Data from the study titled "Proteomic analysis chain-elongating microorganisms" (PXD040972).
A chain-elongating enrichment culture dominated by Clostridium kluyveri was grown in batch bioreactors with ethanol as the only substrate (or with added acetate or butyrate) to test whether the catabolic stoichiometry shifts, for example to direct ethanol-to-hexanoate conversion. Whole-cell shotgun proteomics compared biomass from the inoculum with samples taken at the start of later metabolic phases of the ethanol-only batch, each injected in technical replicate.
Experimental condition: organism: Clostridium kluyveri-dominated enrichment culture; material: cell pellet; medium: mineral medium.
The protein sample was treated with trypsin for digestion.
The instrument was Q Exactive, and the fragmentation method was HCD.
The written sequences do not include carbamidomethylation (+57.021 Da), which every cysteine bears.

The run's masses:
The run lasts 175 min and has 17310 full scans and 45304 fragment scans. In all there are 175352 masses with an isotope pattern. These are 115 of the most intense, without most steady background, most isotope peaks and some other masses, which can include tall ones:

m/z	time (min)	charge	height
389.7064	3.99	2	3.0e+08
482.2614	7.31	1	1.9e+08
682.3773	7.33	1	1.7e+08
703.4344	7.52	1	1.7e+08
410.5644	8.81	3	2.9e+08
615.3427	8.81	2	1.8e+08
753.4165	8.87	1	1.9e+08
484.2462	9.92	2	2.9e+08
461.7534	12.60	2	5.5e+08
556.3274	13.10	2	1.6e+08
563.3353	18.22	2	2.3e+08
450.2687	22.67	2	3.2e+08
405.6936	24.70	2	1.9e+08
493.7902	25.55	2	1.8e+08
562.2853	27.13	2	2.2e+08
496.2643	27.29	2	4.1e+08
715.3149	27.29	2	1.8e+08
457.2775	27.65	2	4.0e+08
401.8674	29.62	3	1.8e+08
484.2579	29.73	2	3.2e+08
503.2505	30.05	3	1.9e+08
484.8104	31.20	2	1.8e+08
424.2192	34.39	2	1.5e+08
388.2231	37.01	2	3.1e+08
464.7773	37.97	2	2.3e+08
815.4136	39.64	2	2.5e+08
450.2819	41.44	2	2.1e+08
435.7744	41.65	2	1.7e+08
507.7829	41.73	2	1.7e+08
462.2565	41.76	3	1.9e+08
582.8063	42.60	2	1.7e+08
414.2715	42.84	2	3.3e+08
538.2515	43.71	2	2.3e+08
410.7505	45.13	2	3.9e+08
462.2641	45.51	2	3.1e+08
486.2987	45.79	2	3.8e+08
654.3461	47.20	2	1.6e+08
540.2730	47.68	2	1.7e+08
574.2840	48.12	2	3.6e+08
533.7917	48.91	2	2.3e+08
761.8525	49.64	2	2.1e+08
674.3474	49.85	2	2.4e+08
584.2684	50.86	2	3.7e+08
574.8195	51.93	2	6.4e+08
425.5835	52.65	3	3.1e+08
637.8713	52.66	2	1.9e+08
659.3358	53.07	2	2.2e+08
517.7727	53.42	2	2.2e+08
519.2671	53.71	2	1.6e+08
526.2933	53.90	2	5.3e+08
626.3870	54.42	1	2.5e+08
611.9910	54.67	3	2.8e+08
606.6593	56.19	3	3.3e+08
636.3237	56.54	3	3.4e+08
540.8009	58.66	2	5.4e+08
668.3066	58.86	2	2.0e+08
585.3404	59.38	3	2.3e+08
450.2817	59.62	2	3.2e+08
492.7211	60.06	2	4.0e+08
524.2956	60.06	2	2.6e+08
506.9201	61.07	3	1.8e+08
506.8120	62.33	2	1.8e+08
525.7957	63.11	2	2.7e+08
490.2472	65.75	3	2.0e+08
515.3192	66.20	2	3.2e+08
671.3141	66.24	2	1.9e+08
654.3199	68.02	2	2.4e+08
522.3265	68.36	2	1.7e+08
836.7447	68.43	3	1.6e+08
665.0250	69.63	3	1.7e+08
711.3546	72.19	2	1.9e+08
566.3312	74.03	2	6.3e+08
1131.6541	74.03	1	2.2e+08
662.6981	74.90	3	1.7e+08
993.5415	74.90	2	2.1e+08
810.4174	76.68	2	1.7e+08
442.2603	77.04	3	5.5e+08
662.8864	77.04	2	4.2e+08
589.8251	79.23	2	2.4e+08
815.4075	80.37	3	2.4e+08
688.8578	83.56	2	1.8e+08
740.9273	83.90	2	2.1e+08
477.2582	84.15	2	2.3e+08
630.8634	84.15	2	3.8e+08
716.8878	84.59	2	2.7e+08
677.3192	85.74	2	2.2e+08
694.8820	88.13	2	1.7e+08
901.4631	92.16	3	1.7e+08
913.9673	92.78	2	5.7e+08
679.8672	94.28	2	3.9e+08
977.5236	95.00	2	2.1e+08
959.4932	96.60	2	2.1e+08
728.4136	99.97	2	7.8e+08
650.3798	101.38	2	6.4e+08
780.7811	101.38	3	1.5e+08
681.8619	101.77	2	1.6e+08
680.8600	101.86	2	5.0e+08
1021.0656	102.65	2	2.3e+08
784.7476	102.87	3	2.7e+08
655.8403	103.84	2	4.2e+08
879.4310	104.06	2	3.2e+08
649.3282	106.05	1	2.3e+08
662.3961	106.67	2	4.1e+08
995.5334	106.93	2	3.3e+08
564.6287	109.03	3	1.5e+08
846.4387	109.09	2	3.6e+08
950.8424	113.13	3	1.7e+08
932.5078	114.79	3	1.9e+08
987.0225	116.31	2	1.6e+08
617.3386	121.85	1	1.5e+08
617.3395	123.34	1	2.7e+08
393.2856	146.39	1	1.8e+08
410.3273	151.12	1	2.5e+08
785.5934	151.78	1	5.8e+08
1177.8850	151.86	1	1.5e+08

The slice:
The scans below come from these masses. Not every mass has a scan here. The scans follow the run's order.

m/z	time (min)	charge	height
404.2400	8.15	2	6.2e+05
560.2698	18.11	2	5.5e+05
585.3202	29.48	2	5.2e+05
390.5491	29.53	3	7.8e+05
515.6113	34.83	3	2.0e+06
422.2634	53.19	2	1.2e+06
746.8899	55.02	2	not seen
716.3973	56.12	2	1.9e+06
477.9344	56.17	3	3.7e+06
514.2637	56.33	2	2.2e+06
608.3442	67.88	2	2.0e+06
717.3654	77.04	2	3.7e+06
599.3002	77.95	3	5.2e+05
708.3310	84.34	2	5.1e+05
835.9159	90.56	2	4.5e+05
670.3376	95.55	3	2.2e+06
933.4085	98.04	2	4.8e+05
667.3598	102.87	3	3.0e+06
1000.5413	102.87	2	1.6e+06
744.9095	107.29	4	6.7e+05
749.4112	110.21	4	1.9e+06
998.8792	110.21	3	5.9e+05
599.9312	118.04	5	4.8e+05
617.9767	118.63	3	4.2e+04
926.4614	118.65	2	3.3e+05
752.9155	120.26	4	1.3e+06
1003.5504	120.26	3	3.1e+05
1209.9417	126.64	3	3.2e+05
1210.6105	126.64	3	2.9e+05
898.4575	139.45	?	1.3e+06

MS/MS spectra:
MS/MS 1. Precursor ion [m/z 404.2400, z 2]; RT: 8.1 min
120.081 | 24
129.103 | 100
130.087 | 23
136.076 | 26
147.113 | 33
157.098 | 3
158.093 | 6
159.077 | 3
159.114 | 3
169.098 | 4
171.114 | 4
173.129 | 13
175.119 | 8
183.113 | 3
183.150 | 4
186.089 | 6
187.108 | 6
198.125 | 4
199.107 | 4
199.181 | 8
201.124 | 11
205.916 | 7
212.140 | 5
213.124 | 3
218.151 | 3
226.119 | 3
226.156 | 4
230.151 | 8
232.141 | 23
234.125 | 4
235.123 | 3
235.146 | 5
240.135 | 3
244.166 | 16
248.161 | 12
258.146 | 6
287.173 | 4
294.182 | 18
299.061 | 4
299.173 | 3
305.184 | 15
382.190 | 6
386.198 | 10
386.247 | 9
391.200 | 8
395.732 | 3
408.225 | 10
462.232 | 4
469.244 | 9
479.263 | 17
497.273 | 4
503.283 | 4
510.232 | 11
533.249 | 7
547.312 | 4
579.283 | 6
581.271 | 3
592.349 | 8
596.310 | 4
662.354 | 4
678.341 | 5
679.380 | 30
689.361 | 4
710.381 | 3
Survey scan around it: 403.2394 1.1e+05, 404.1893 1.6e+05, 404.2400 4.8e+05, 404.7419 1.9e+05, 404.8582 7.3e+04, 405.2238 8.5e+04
Candidate: KSIANFK, probability 99%
Peak annotations:
y1-H2O 129.103
y1 147.113
y6 679.380
immonium F 120.081
y1-NH3 130.087
y2 294.182
y4 479.263
y3 408.225
y5 592.349
y3-NH3 391.200
b2-NH3 199.107
y4-NH3 462.232
b2-H2O 198.125
b5-NH3 497.273
y6-NH3 662.354
y4++ 240.135
internal IAN 299.173

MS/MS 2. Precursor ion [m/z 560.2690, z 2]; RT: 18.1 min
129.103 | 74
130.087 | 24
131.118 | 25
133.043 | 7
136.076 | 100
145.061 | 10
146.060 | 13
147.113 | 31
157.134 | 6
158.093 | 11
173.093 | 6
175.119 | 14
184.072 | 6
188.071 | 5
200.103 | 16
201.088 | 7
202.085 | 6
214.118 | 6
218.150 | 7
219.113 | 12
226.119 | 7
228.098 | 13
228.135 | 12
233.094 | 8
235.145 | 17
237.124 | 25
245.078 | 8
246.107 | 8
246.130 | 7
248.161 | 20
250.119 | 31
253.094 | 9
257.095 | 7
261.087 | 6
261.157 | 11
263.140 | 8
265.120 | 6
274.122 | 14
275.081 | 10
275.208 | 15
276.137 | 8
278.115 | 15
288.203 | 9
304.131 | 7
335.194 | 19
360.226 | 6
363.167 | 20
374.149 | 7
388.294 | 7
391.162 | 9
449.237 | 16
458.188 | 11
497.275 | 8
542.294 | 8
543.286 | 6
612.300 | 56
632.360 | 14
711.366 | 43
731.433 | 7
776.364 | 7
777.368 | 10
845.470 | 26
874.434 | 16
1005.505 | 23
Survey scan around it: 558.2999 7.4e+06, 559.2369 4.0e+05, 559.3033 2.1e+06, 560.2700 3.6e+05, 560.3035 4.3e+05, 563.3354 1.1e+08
Candidate: SGTYVYNSTK, probability 99%
Peak annotations:
immonium Y 136.076
y1-H2O 129.103
y5 612.300
y6 711.366
y1 147.113
y1-NH3 130.087
y2 248.161
y3 335.194
y4 449.237
y7 874.434
b3-H2O 228.098
b2 145.061
b4-H2O 391.162
b3 246.107

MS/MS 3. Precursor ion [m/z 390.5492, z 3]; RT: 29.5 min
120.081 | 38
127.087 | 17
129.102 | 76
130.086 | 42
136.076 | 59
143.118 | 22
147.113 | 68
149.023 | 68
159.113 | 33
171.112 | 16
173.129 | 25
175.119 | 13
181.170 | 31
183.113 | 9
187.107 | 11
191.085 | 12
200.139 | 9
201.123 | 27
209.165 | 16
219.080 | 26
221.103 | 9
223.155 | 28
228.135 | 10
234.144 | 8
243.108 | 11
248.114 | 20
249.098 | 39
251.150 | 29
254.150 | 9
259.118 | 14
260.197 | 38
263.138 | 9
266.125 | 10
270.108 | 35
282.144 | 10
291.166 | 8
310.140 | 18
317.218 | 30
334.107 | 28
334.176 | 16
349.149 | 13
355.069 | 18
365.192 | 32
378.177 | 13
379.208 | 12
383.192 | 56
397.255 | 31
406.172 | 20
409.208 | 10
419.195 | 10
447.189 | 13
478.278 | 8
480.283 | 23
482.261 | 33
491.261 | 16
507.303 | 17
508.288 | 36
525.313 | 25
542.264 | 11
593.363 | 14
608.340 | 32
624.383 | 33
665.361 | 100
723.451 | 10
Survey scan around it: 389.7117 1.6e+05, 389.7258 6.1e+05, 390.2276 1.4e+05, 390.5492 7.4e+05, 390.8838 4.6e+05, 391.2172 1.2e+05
Candidate: M(+15.99)ADIVVQHIK, probability 99%
Peak annotations:
y1-H2O 129.102
y1 147.113
b4-CH4SO 383.192
y1-NH3 130.086
y2 260.197
y4-NH3 508.288
b3-CH4SO 270.108
y5 624.383
b5-CH4SO 482.261
internal VQH 365.192
y3 397.255
b3 334.107
b2 219.080
y4 525.313
y4-H2O 507.303
b4 447.189
internal QHI 379.208
a2 191.085
a4 419.195
y6 723.451
internal VQHI 478.278

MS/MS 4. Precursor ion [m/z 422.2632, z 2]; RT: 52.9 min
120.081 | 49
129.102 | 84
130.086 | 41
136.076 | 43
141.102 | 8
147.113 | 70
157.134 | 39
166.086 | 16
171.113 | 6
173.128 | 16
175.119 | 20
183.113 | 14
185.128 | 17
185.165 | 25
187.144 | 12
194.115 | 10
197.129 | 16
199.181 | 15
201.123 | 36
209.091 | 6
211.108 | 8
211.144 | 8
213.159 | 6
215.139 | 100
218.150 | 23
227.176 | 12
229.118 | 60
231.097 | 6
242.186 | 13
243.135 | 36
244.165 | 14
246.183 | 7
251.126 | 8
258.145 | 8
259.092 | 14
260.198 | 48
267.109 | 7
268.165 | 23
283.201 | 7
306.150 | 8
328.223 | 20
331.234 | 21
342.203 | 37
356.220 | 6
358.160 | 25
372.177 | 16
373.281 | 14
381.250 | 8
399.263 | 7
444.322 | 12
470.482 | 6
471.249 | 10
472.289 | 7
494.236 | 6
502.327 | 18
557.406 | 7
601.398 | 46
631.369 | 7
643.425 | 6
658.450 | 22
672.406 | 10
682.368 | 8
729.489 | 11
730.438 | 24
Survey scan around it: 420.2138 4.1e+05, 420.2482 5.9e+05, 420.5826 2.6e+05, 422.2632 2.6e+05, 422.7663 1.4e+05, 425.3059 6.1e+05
Candidate: LEVEIIK, probability 99%
Peak annotations:
a2 215.139
y1-H2O 129.102
y1 147.113
y2 260.198
y5 601.398
y1-NH3 130.086
b3 342.203
b2 243.135
internal EVE 358.160
y6 730.438
y4 502.327
y3 373.281
y2-H2O 242.186
b4 471.249
internal EII 356.220

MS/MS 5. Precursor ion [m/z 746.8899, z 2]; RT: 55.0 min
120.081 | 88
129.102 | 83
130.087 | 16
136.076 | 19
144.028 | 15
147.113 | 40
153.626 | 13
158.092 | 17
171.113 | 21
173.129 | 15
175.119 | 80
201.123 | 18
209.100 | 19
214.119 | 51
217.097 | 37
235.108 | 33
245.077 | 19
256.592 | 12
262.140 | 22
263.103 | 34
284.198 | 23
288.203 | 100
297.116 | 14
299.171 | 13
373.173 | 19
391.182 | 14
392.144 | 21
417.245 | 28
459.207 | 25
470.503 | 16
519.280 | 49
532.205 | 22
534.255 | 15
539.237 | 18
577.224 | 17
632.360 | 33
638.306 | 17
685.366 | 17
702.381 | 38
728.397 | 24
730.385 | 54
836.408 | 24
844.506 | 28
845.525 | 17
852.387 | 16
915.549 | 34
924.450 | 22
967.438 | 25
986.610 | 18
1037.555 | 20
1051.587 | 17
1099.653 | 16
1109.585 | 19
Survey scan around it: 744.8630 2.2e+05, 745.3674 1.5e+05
Candidate: FDENAAVIIKEDK selected as M+1, probability 99%
Peak annotations:
immonium F 120.081
y1-H2O 129.102
y4 519.280
y1 147.113
b2 263.103
y8 915.549
y5 632.360
a2 235.108
y7 844.506
internal AVI 284.198
y2 262.140
b3 392.144
y3-H2O 373.173
b5 577.224
y1-NH3 130.087
y3 391.182

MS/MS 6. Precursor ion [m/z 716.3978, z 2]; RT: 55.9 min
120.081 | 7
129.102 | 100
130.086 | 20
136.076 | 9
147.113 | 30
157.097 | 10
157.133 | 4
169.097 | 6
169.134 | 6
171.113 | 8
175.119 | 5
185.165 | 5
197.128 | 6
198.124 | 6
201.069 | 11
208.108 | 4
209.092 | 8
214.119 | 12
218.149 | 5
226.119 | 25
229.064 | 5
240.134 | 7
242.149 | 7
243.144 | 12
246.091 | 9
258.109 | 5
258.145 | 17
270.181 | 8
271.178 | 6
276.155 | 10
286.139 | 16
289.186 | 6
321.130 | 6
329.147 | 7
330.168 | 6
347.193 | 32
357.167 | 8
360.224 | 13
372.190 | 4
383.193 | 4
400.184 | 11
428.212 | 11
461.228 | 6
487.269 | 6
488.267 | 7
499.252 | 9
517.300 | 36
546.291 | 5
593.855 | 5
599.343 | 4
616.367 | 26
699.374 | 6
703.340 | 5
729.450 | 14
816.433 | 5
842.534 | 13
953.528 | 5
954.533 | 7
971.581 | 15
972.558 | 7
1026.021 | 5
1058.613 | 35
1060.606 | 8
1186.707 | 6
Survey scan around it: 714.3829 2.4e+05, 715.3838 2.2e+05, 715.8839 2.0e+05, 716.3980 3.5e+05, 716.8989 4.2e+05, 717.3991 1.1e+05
Candidate: MNKSELIVGIAEK, probability 99%
Peak annotations:
y1-H2O 129.102
y5 517.300
y10 1058.613
y3 347.193
y1 147.113
y6 616.367
y1-NH3 130.086
y2-H2O 258.145
y9 971.581
y7 729.450
y8 842.534
internal NK 243.144
internal VG 157.097
y2 276.155
b2 246.091
internal GI 171.113
internal IVG 270.181
internal GIA 242.149
y3-NH3 330.168
y11 1186.707
b2-NH3 229.064
b6 703.340
y11++ 593.855
b7 816.433
y6-NH3 599.343

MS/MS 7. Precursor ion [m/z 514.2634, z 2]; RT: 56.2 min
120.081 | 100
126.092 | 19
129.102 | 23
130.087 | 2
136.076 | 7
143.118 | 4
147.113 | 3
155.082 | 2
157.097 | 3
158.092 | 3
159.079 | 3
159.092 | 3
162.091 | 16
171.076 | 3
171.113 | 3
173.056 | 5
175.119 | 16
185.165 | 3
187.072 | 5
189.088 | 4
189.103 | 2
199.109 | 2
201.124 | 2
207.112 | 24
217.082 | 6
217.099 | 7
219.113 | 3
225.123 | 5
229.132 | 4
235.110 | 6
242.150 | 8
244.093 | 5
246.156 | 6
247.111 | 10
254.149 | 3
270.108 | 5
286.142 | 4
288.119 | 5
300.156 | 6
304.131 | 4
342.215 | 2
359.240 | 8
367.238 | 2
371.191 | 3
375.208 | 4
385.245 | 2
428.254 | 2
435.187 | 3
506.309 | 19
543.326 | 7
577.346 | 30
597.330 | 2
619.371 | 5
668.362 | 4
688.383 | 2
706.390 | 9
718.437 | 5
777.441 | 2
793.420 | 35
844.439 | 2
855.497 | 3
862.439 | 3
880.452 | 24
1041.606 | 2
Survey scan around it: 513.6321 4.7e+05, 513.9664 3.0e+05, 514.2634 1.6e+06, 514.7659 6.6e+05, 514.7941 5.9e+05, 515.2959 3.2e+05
Candidate: FSSEAFIAR, probability 99%
Peak annotations:
immonium F 120.081
y7 793.420
y5 577.346
a2 207.112
y8 880.452
y4 506.309
y1 175.119
y6 706.390
y3 359.240
b2-H2O 217.099
b2 235.110
internal SE 217.082
y2 246.156
internal SEA-H2O 270.108
internal SEA 288.119
internal SE-CO 189.088
b3-H2O 304.131
y2-NH3 229.132
y1-NH3 158.092
y8-H2O 862.439
internal AF 219.113
internal SEAF 435.187
y3-NH3 342.215
y6-H2O 688.383

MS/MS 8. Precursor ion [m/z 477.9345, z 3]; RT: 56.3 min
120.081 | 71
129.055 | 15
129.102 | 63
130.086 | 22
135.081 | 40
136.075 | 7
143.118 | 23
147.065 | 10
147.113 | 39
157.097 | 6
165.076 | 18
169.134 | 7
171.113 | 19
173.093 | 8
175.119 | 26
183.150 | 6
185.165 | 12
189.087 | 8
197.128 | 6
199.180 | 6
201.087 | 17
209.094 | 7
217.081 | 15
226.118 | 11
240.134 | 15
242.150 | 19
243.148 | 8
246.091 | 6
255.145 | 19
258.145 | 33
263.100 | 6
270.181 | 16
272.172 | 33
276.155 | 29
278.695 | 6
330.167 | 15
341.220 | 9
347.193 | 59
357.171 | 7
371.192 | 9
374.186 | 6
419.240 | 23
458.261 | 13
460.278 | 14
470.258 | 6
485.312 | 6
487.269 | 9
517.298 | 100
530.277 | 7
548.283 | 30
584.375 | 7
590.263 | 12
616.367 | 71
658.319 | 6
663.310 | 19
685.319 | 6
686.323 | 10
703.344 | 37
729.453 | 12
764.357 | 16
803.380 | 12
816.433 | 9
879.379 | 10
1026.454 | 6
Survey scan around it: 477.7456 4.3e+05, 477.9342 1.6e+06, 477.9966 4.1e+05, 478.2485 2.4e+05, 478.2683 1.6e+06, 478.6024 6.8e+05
The same neutral mass as scan 6, at another charge and at about the same time. Recurring here: that scan's b6, b7, y1, y2, y3, y5, y6 and y7.
Candidate: MNKSELIVGIAEK, probability 99%
Peak annotations:
y5 517.298
y6 616.367
y1-H2O 129.102
y3 347.193
y1 147.113
b6 703.344
y2-H2O 258.145
y2 276.155
internal GI-CO 143.118
y1-NH3 130.086
internal GI 171.113
internal GIA 242.150
internal AE 201.087
internal IVG 270.181
internal SE 217.081
y3-NH3 330.167
y4 460.278
internal KSEL 458.261
b5 590.263
y7 729.453
b6-NH3 686.323
internal GIAE 371.192
internal VGIA 341.220
b7 816.433
internal AE-CO 173.093
internal SE-CO 189.087
internal VG 157.097
b3 374.186
b2 246.091

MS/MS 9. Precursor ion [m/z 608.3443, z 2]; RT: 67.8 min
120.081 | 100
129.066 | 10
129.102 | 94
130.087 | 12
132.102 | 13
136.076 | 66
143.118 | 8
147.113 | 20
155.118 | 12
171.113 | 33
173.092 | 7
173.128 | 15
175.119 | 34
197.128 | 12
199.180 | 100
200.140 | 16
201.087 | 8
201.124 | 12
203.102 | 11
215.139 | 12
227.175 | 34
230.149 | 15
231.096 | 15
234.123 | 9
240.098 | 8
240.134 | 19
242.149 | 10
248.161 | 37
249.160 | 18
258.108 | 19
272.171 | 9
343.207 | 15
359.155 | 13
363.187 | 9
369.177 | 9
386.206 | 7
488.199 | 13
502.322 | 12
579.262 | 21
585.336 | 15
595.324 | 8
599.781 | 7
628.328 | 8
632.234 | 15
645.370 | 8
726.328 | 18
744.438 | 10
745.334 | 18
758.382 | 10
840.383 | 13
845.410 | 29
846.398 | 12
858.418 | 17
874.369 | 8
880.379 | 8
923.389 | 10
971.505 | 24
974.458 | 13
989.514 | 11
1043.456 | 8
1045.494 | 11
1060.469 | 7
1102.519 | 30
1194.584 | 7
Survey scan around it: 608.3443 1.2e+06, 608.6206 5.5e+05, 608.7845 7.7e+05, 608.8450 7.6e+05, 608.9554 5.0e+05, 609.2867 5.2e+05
Candidate: ILTEQEKELI, probability 99%
Peak annotations:
a2 199.180
b2 227.175
b8 971.505
y1 132.102
y4 502.322
y8 989.514

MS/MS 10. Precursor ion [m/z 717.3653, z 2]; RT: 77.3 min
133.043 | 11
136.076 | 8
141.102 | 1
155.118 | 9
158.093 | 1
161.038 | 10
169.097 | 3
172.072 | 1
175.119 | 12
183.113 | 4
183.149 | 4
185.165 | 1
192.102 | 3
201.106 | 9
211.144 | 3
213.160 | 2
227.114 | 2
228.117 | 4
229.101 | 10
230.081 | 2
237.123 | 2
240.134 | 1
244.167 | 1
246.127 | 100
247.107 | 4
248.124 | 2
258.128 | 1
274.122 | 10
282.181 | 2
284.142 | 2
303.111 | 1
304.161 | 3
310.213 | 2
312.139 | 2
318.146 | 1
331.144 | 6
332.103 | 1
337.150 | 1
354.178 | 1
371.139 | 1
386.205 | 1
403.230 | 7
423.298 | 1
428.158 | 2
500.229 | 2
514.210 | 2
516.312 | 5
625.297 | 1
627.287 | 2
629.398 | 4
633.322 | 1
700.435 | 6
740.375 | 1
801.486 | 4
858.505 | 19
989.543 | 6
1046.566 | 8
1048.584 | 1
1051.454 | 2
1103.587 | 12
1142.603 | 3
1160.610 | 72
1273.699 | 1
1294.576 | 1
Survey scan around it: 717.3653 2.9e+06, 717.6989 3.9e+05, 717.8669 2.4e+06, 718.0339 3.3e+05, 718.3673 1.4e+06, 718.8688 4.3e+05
Candidate: CIGGGMGTALIVER, probability 99%
Peak annotations:
a2 246.127
y12 1160.610
y8 858.505
y1 175.119
y11 1103.587
a1 133.043
b2 274.122
y10 1046.566
y3 403.230
y9 989.543
b3 331.144
y6 700.435
y4 516.312
y5 629.398
y7 801.486
y2 304.161
y12-H2O 1142.603
internal IV 213.160
y13 1273.699
y3-NH3 386.205
y1-NH3 158.093
internal IV-CO 185.165
internal GGG 172.072
internal GGGM 303.111

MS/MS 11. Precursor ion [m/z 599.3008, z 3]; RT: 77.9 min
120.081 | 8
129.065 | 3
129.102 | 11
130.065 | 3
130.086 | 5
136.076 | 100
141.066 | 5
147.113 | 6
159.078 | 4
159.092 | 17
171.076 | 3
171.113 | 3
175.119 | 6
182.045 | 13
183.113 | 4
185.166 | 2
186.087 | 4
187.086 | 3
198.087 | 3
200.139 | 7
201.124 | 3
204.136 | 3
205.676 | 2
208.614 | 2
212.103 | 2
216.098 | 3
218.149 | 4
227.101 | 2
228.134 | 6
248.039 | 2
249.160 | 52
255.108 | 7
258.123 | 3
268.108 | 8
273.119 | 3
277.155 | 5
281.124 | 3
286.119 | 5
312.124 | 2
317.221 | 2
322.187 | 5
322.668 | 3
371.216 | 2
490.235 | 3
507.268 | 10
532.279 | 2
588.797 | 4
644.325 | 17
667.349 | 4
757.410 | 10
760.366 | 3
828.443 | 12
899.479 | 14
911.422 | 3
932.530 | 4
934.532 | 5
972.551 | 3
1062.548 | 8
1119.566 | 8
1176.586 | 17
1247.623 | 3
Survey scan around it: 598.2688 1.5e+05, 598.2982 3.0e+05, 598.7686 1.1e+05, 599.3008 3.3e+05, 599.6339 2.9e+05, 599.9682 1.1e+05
Candidate: YIGGASAGGYAALHNAFR, probability 99%
Peak annotations:
immonium Y 136.076
a2 249.160
y11 1176.586
y5 644.325
y8 899.479
y7 828.443
y6 757.410
y4 507.268
immonium F 120.081
y10 1119.566
y9 1062.548
y1 175.119
internal IGG 228.134
internal AS-H2O 141.066
y2 322.187
b2 277.155
internal NA 186.087
internal AS 159.078
y11++ 588.797
internal GGAS 273.119
y12 1247.623
internal GAS-H2O 198.087
y16++ 760.366
internal GA 129.065
internal GAS 216.098
y5++ 322.668
y4-NH3 490.235
internal IG 171.113

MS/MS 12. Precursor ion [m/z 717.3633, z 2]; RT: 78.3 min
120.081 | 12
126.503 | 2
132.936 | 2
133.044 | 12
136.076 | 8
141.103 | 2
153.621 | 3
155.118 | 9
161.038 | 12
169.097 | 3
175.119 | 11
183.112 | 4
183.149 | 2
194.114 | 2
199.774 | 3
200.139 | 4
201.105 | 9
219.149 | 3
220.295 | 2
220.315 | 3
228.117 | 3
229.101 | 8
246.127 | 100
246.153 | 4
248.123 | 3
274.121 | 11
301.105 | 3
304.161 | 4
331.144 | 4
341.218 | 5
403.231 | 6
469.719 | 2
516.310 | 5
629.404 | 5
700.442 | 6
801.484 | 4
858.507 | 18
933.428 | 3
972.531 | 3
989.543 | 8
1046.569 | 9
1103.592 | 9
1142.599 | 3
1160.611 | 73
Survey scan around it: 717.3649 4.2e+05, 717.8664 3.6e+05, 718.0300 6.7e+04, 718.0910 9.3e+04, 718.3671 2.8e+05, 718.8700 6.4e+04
Same precursor as scan 10. Shared peaks include that scan's y5, y6, y7, y8, y9, y10, y11 and y12.
Candidate: CIGGGMGTALIVER, probability 99%
Peak annotations:
a2 246.127
y12 1160.611
y8 858.507
a1 133.044
b2 274.121
y1 175.119
y10 1046.569
y11 1103.592
y9 989.543
y3 403.231
y6 700.442
y5 629.404
y4 516.310
b3 331.144
y7 801.484
y2 304.161
y12-H2O 1142.599

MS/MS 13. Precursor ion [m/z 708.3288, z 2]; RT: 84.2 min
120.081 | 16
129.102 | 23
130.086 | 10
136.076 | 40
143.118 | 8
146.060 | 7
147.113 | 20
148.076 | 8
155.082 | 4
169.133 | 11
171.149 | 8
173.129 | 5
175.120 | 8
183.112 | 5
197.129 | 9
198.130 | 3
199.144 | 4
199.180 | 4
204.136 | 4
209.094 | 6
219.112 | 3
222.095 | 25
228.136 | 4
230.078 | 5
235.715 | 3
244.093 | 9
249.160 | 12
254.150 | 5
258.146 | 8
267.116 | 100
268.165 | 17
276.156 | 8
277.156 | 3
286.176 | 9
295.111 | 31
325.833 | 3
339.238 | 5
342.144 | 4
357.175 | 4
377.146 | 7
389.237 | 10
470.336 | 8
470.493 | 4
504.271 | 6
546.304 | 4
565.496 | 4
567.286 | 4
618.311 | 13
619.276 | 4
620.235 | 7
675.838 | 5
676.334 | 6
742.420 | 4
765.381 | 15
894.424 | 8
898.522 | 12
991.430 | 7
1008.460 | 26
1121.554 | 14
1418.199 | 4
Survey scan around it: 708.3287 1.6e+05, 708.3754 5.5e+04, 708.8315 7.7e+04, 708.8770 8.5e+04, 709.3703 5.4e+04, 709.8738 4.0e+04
Candidate: MYINEFNDLEK, probability 99%
Peak annotations:
a2 267.116
immonium Y 136.076
b2 295.111
y8 1008.460
y1-H2O 129.102
y1 147.113
immonium F 120.081
y6 765.381
y9 1121.554
y5 618.311
internal YI-CO 249.160
y1-NH3 130.086
y3 389.237
internal NE 244.093
y2-H2O 258.146
y2 276.156
y7 894.424
y8-NH3 991.430
internal FND 377.146
y4 504.271
internal ND 230.078
internal INE 357.175
internal IN 228.136
internal YI 277.156

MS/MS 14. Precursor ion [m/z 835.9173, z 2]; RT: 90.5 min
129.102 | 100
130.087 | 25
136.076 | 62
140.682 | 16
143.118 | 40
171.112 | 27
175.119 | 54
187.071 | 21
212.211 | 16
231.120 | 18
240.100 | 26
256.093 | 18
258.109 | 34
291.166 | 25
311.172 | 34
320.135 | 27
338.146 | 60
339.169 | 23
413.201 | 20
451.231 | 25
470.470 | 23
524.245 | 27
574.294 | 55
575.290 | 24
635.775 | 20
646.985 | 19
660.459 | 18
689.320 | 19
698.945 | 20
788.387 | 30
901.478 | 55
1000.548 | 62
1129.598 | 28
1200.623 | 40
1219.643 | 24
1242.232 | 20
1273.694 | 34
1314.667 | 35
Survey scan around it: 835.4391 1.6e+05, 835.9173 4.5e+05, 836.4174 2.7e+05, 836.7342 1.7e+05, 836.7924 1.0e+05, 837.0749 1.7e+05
Candidate: EGAVNAEVIVDLGNDR, probability 99%
Peak annotations:
y9 1000.548
y5 574.294
y8 901.478
y1 175.119
y11 1200.623
internal AV-CO 143.118
y12 1314.667
b3 258.109
y7 788.387
b6-H2O 524.245
internal AV 171.112
b3-H2O 240.100
b4-H2O 339.169
b2 187.071
y6 689.320

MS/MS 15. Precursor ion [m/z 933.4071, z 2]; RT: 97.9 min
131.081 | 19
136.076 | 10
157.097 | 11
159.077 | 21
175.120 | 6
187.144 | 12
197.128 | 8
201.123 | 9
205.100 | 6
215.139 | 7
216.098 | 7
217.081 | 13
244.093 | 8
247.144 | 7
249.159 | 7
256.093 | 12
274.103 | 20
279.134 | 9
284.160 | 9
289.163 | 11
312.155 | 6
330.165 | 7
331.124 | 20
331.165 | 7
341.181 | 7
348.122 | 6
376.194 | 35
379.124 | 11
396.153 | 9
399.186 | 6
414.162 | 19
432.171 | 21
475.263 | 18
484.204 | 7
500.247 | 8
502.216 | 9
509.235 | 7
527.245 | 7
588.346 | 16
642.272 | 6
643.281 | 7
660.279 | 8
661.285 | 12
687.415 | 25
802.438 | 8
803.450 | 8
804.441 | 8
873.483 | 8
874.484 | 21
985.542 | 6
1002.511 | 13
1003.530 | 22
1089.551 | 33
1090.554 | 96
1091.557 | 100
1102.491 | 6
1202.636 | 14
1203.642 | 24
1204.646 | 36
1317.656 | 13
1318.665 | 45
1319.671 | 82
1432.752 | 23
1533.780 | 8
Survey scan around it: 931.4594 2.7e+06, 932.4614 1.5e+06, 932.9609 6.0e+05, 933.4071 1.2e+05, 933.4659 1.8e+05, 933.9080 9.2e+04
Candidate: TMDESSLEDSSNYLFK, probability 45%
Peak annotations:
immonium Y 136.076
y9 1102.491
a2 205.100
b3 348.122

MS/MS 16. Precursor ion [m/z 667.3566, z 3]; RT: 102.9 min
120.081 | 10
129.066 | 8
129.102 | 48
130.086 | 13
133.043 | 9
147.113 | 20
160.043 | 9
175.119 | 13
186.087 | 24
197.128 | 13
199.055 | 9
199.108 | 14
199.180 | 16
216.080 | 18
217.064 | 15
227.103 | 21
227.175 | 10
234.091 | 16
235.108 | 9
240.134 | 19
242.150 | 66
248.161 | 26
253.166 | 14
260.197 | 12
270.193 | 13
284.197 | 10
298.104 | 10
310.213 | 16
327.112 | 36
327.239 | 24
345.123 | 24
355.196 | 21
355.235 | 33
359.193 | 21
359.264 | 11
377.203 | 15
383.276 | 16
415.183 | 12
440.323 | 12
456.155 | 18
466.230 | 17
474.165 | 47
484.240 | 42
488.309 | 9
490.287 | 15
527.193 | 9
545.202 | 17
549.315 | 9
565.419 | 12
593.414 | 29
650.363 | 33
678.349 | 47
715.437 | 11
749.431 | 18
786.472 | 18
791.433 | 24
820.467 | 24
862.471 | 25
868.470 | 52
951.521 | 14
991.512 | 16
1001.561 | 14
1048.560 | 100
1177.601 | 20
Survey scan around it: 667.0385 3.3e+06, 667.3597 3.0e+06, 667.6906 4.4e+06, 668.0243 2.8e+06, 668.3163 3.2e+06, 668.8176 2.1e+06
Candidate: LRLPLCDMSQANLEVLK, probability 90%
Peak annotations:
b7 868.470
y1-H2O 129.102
b5 593.414
y1 147.113
y7 786.472
b3 383.276
y9 1001.561
b2-NH3 253.166
y1-NH3 130.086
b2 270.193
y2 260.197
a5 565.419
y3 359.264
y6 715.437
immonium C(cam) 133.043
y4 488.309
Likely also present: AGILLPEKEPMAVTNFIR [z=3] - b2 129.066, y1 175.119, b3 242.150, b4 355.235, y4 549.315, y5 650.363, y6 749.431, y7 820.467, y9 1048.560, y10 1177.601

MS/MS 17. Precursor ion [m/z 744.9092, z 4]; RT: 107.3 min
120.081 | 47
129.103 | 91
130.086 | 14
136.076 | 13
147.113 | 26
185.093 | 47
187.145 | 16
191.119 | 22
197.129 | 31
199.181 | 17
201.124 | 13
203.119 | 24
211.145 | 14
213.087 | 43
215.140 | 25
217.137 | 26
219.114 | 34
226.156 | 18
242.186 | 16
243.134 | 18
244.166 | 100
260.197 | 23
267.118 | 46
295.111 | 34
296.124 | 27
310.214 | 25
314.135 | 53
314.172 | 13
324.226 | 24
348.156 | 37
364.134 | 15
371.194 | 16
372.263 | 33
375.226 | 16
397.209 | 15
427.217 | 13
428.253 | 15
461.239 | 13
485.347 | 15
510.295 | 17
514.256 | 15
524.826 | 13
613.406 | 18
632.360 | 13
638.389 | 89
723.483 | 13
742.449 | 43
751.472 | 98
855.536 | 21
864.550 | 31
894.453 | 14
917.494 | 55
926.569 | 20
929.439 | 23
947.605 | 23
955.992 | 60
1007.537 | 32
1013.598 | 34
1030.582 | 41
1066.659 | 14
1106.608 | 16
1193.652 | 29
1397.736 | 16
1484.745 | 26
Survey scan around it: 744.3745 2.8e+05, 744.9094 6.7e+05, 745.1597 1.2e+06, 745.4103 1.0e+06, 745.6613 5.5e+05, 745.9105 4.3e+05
Candidate: KLDAPILLTTPDTLSSD(-18.01)AESAIEQLKPK, probability 60%; else KLDAPILLTTPDTLSSDAE(-18.01)SAIEQLKPK, probability 10%; else KLDAPILLTTPDTLSS(-18.01)DAESAIEQLKPK, probability 5%; else KLDAPILLTTPD(-18.01)TLSSDAESAIEQLKPK, probability 5%
Positional isomers that this scan does not fully resolve.
Peak annotations for the leading candidate:
y2 244.166
b7 751.472
y1-H2O 129.103
b6 638.389
y18++ 955.992
internal TPD 314.135
y6 742.449
y9 1013.598
y3 372.263
b8 864.550
internal TPD-H2O 296.124
y14 1484.745
y1 147.113
internal PIL 324.226
b9-H2O 947.605
y7 855.536
y8 926.569
y2-H2O 226.156
y5 613.406
y13 1397.736
internal IEQ 371.194
b2 242.186
b4 428.253
internal LDAP 397.209
y4 485.347
internal PDTLS 514.256
b10 1066.659
y1-NH3 130.086
a7 723.483
internal AIE 314.172
internal PDTL 427.217
b10-H2O++ 524.826

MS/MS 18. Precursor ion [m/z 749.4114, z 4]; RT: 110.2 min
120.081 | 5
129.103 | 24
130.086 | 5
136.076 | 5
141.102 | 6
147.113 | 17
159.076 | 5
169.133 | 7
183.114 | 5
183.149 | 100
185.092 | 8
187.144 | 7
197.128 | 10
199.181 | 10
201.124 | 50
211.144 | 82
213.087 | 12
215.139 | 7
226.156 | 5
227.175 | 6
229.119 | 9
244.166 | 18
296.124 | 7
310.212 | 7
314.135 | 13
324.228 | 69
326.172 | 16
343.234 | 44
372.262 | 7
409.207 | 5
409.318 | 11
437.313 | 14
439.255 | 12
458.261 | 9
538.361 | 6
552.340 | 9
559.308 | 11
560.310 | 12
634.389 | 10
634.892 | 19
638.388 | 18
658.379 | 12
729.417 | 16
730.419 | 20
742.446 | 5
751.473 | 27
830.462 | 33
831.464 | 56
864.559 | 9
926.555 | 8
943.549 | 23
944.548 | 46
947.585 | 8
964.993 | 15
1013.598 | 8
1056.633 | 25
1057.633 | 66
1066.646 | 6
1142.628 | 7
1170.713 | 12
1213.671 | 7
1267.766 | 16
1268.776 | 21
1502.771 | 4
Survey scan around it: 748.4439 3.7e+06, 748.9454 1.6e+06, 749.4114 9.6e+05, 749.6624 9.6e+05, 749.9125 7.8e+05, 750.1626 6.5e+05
Candidate: KLDAPILLTTPDTLSSDAESAIEQLKPK, probability 90%
Peak annotations:
b7 751.473
y1-H2O 129.103
y2 244.166
b6 638.388
y1 147.113
y18++ 964.993
b8 864.559
b9-H2O 947.585
y9 1013.598
y3 372.262
y11 1213.671
b10 1066.646
y1-NH3 130.086
y6 742.446
y2-H2O 226.156
y14 1502.771

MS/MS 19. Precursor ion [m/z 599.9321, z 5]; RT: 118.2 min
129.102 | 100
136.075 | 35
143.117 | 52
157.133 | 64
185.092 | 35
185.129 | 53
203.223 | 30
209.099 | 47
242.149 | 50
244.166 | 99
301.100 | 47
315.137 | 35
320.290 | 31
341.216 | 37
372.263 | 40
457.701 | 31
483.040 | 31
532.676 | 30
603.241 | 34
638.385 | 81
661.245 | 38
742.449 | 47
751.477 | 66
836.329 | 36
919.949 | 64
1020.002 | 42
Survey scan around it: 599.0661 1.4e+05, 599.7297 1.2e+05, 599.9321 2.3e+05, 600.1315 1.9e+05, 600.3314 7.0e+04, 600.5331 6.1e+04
Candidate: KLDAPILLTTPDTLSSDAESAIEQLKPK selected as M+1, probability 60%
Peak annotations:
y1-H2O 129.102
y2 244.166
b6 638.385
b7 751.477
y6 742.449
y3 372.263

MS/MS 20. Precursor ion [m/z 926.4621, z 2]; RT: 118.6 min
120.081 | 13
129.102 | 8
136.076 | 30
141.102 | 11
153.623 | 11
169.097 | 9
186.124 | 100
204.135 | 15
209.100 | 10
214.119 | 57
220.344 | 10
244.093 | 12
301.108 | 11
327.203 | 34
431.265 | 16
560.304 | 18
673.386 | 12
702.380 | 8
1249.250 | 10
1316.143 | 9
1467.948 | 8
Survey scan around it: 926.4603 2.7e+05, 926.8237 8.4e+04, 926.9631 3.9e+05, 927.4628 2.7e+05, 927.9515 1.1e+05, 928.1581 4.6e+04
Candidate: NVIYSDMNEILENIGK, probability 90%
Peak annotations:
a2 186.124
b2 214.119
b3 327.203
immonium Y 136.076
y5 560.304
y4 431.265
y2 204.135
internal NE 244.093
y6 673.386
y1-H2O 129.102

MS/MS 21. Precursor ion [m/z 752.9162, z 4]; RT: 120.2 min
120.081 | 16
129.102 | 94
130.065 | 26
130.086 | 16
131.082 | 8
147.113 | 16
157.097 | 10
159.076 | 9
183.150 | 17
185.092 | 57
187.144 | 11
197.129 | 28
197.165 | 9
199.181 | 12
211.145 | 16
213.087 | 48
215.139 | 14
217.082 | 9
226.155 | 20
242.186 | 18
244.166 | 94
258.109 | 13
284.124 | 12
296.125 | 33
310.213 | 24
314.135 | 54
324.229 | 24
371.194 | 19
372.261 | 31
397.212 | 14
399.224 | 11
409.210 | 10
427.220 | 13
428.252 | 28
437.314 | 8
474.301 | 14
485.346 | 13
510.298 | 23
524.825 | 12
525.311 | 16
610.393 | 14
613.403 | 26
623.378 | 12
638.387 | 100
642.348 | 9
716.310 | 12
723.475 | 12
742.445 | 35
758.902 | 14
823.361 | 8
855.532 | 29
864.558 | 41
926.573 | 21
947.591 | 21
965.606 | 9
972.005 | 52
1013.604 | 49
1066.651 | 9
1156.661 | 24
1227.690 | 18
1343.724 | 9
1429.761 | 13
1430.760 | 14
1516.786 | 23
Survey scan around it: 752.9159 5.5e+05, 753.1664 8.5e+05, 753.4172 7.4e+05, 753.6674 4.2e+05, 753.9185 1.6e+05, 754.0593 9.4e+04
Compared with scan 18, this peptide measures about 14.02 Da heavier. Shared peaks include scan 18's b6, b8, b10, y1, y2, y3, y6 and y9. Moved by the same mass, divided by the ion's charge: that scan's y11 to 1227.690, y14 to 1516.786, y18++ to 972.005.
Candidate: KLDAPILLTTPDTLSSDAE(+14.02)SAIEQLKPK, probability 90%
Peak annotations:
b6 638.387
y2 244.166
y1-H2O 129.102
internal PD-CO 185.092
internal TPD 314.135
y18++ 972.005
y9 1013.604
internal PD 213.087
b8 864.558
y6 742.445
internal TPD-H2O 296.125
y3 372.261
y7 855.532
internal LT-H2O 197.129
b4 428.252
y5 613.403
y10 1156.661
internal PIL 324.229
y14 1516.786
y8 926.573
b9-H2O 947.591
y2-H2O 226.155
internal IEQ 371.194
y11 1227.690
b2 242.186
internal PI-CO 183.150
b5 525.311
y1 147.113
internal PI 211.145
y1-NH3 130.086
b9-H2O++ 474.301
y13 M+1 1430.760
internal LT 215.139
internal LDAP 397.212
y14++ 758.902
a6 610.393
y13 1429.761
internal EQ 258.109
internal PDTL 427.220
y4 485.346
b10-H2O++ 524.825
internal DAP 284.124
internal LT-CO 187.144
internal SA 159.076
internal DT 217.082
b9 965.606
b10 1066.651
internal PILL 437.314
internal SA-CO 131.082

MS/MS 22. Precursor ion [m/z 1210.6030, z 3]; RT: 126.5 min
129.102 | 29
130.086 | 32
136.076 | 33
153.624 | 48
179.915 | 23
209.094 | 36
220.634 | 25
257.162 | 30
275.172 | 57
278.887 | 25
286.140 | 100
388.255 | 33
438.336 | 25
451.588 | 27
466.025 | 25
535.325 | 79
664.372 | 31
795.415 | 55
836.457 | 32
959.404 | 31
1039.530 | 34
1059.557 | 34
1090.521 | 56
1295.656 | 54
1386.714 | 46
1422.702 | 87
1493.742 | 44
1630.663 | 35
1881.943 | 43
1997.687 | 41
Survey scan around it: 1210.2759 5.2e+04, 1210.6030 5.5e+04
Candidate: VADMITSSERPVVYSGGGTIIAGAQEELMEFIQK selected as M+3, probability 90%
Peak annotations:
b3 286.140
y12 1422.702
y4 535.325
y2 275.172
b10 1090.521
y6 795.415
b26++ 1295.656
y13 1493.742
immonium Y 136.076
y3 388.255
y1-NH3 130.086
y5 664.372
y2-H2O 257.162
y1-H2O 129.102

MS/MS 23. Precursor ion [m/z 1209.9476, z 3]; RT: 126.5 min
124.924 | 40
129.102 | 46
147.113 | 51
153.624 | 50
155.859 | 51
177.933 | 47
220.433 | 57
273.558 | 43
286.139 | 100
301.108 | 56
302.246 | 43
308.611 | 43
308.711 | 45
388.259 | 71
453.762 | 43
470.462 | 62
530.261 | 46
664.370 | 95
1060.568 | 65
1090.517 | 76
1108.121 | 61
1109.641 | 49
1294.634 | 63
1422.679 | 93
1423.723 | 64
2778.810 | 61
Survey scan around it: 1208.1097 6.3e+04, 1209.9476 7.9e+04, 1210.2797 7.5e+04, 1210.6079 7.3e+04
Candidate: VADMITSSERPVVYSGGGTIIAGAQEELMEFIQK selected as M+1, probability 60%
Peak annotations:
b3 286.139
y5 664.370
y12 1422.679
b10 1090.517
y3 388.259
y10 1294.634
y1 147.113
b5 530.261
y1-H2O 129.102

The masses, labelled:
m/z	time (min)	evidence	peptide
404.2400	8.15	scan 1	KSIANFK
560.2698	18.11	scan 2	SGTYVYNSTK
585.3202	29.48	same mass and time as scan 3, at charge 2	M(+15.99)ADIVVQHIK
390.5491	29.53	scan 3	M(+15.99)ADIVVQHIK
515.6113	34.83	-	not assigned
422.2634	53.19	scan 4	LEVEIIK
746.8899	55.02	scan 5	FDENAAVIIKEDK selected as M+1
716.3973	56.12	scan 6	MNKSELIVGIAEK
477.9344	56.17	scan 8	MNKSELIVGIAEK
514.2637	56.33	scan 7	FSSEAFIAR
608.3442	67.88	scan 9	ILTEQEKELI
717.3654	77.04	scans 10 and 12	CIGGGMGTALIVER
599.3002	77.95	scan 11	YIGGASAGGYAALHNAFR
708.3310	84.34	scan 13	MYINEFNDLEK
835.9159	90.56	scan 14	EGAVNAEVIVDLGNDR
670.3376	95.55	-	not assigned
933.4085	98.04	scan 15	TMDESSLEDSSNYLFK (only a guess)
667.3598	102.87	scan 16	LRLPLCDMSQANLEVLK
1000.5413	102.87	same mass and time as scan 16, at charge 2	LRLPLCDMSQANLEVLK
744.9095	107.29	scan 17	KLDAPILLTTPDTLSSD(-18.01)AESAIEQLKPK (site uncertain)
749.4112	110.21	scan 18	KLDAPILLTTPDTLSSDAESAIEQLKPK
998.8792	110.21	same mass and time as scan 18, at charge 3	KLDAPILLTTPDTLSSDAESAIEQLKPK
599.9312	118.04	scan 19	KLDAPILLTTPDTLSSDAESAIEQLKPK selected as M+1 (uncertain)
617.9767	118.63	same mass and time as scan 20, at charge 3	NVIYSDMNEILENIGK
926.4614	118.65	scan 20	NVIYSDMNEILENIGK
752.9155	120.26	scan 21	KLDAPILLTTPDTLSSDAE(+14.02)SAIEQLKPK
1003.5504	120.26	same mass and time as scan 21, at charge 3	KLDAPILLTTPDTLSSDAE(+14.02)SAIEQLKPK
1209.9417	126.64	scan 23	VADMITSSERPVVYSGGGTIIAGAQEELMEFIQK selected as M+1 (uncertain)
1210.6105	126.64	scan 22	VADMITSSERPVVYSGGGTIIAGAQEELMEFIQK selected as M+3
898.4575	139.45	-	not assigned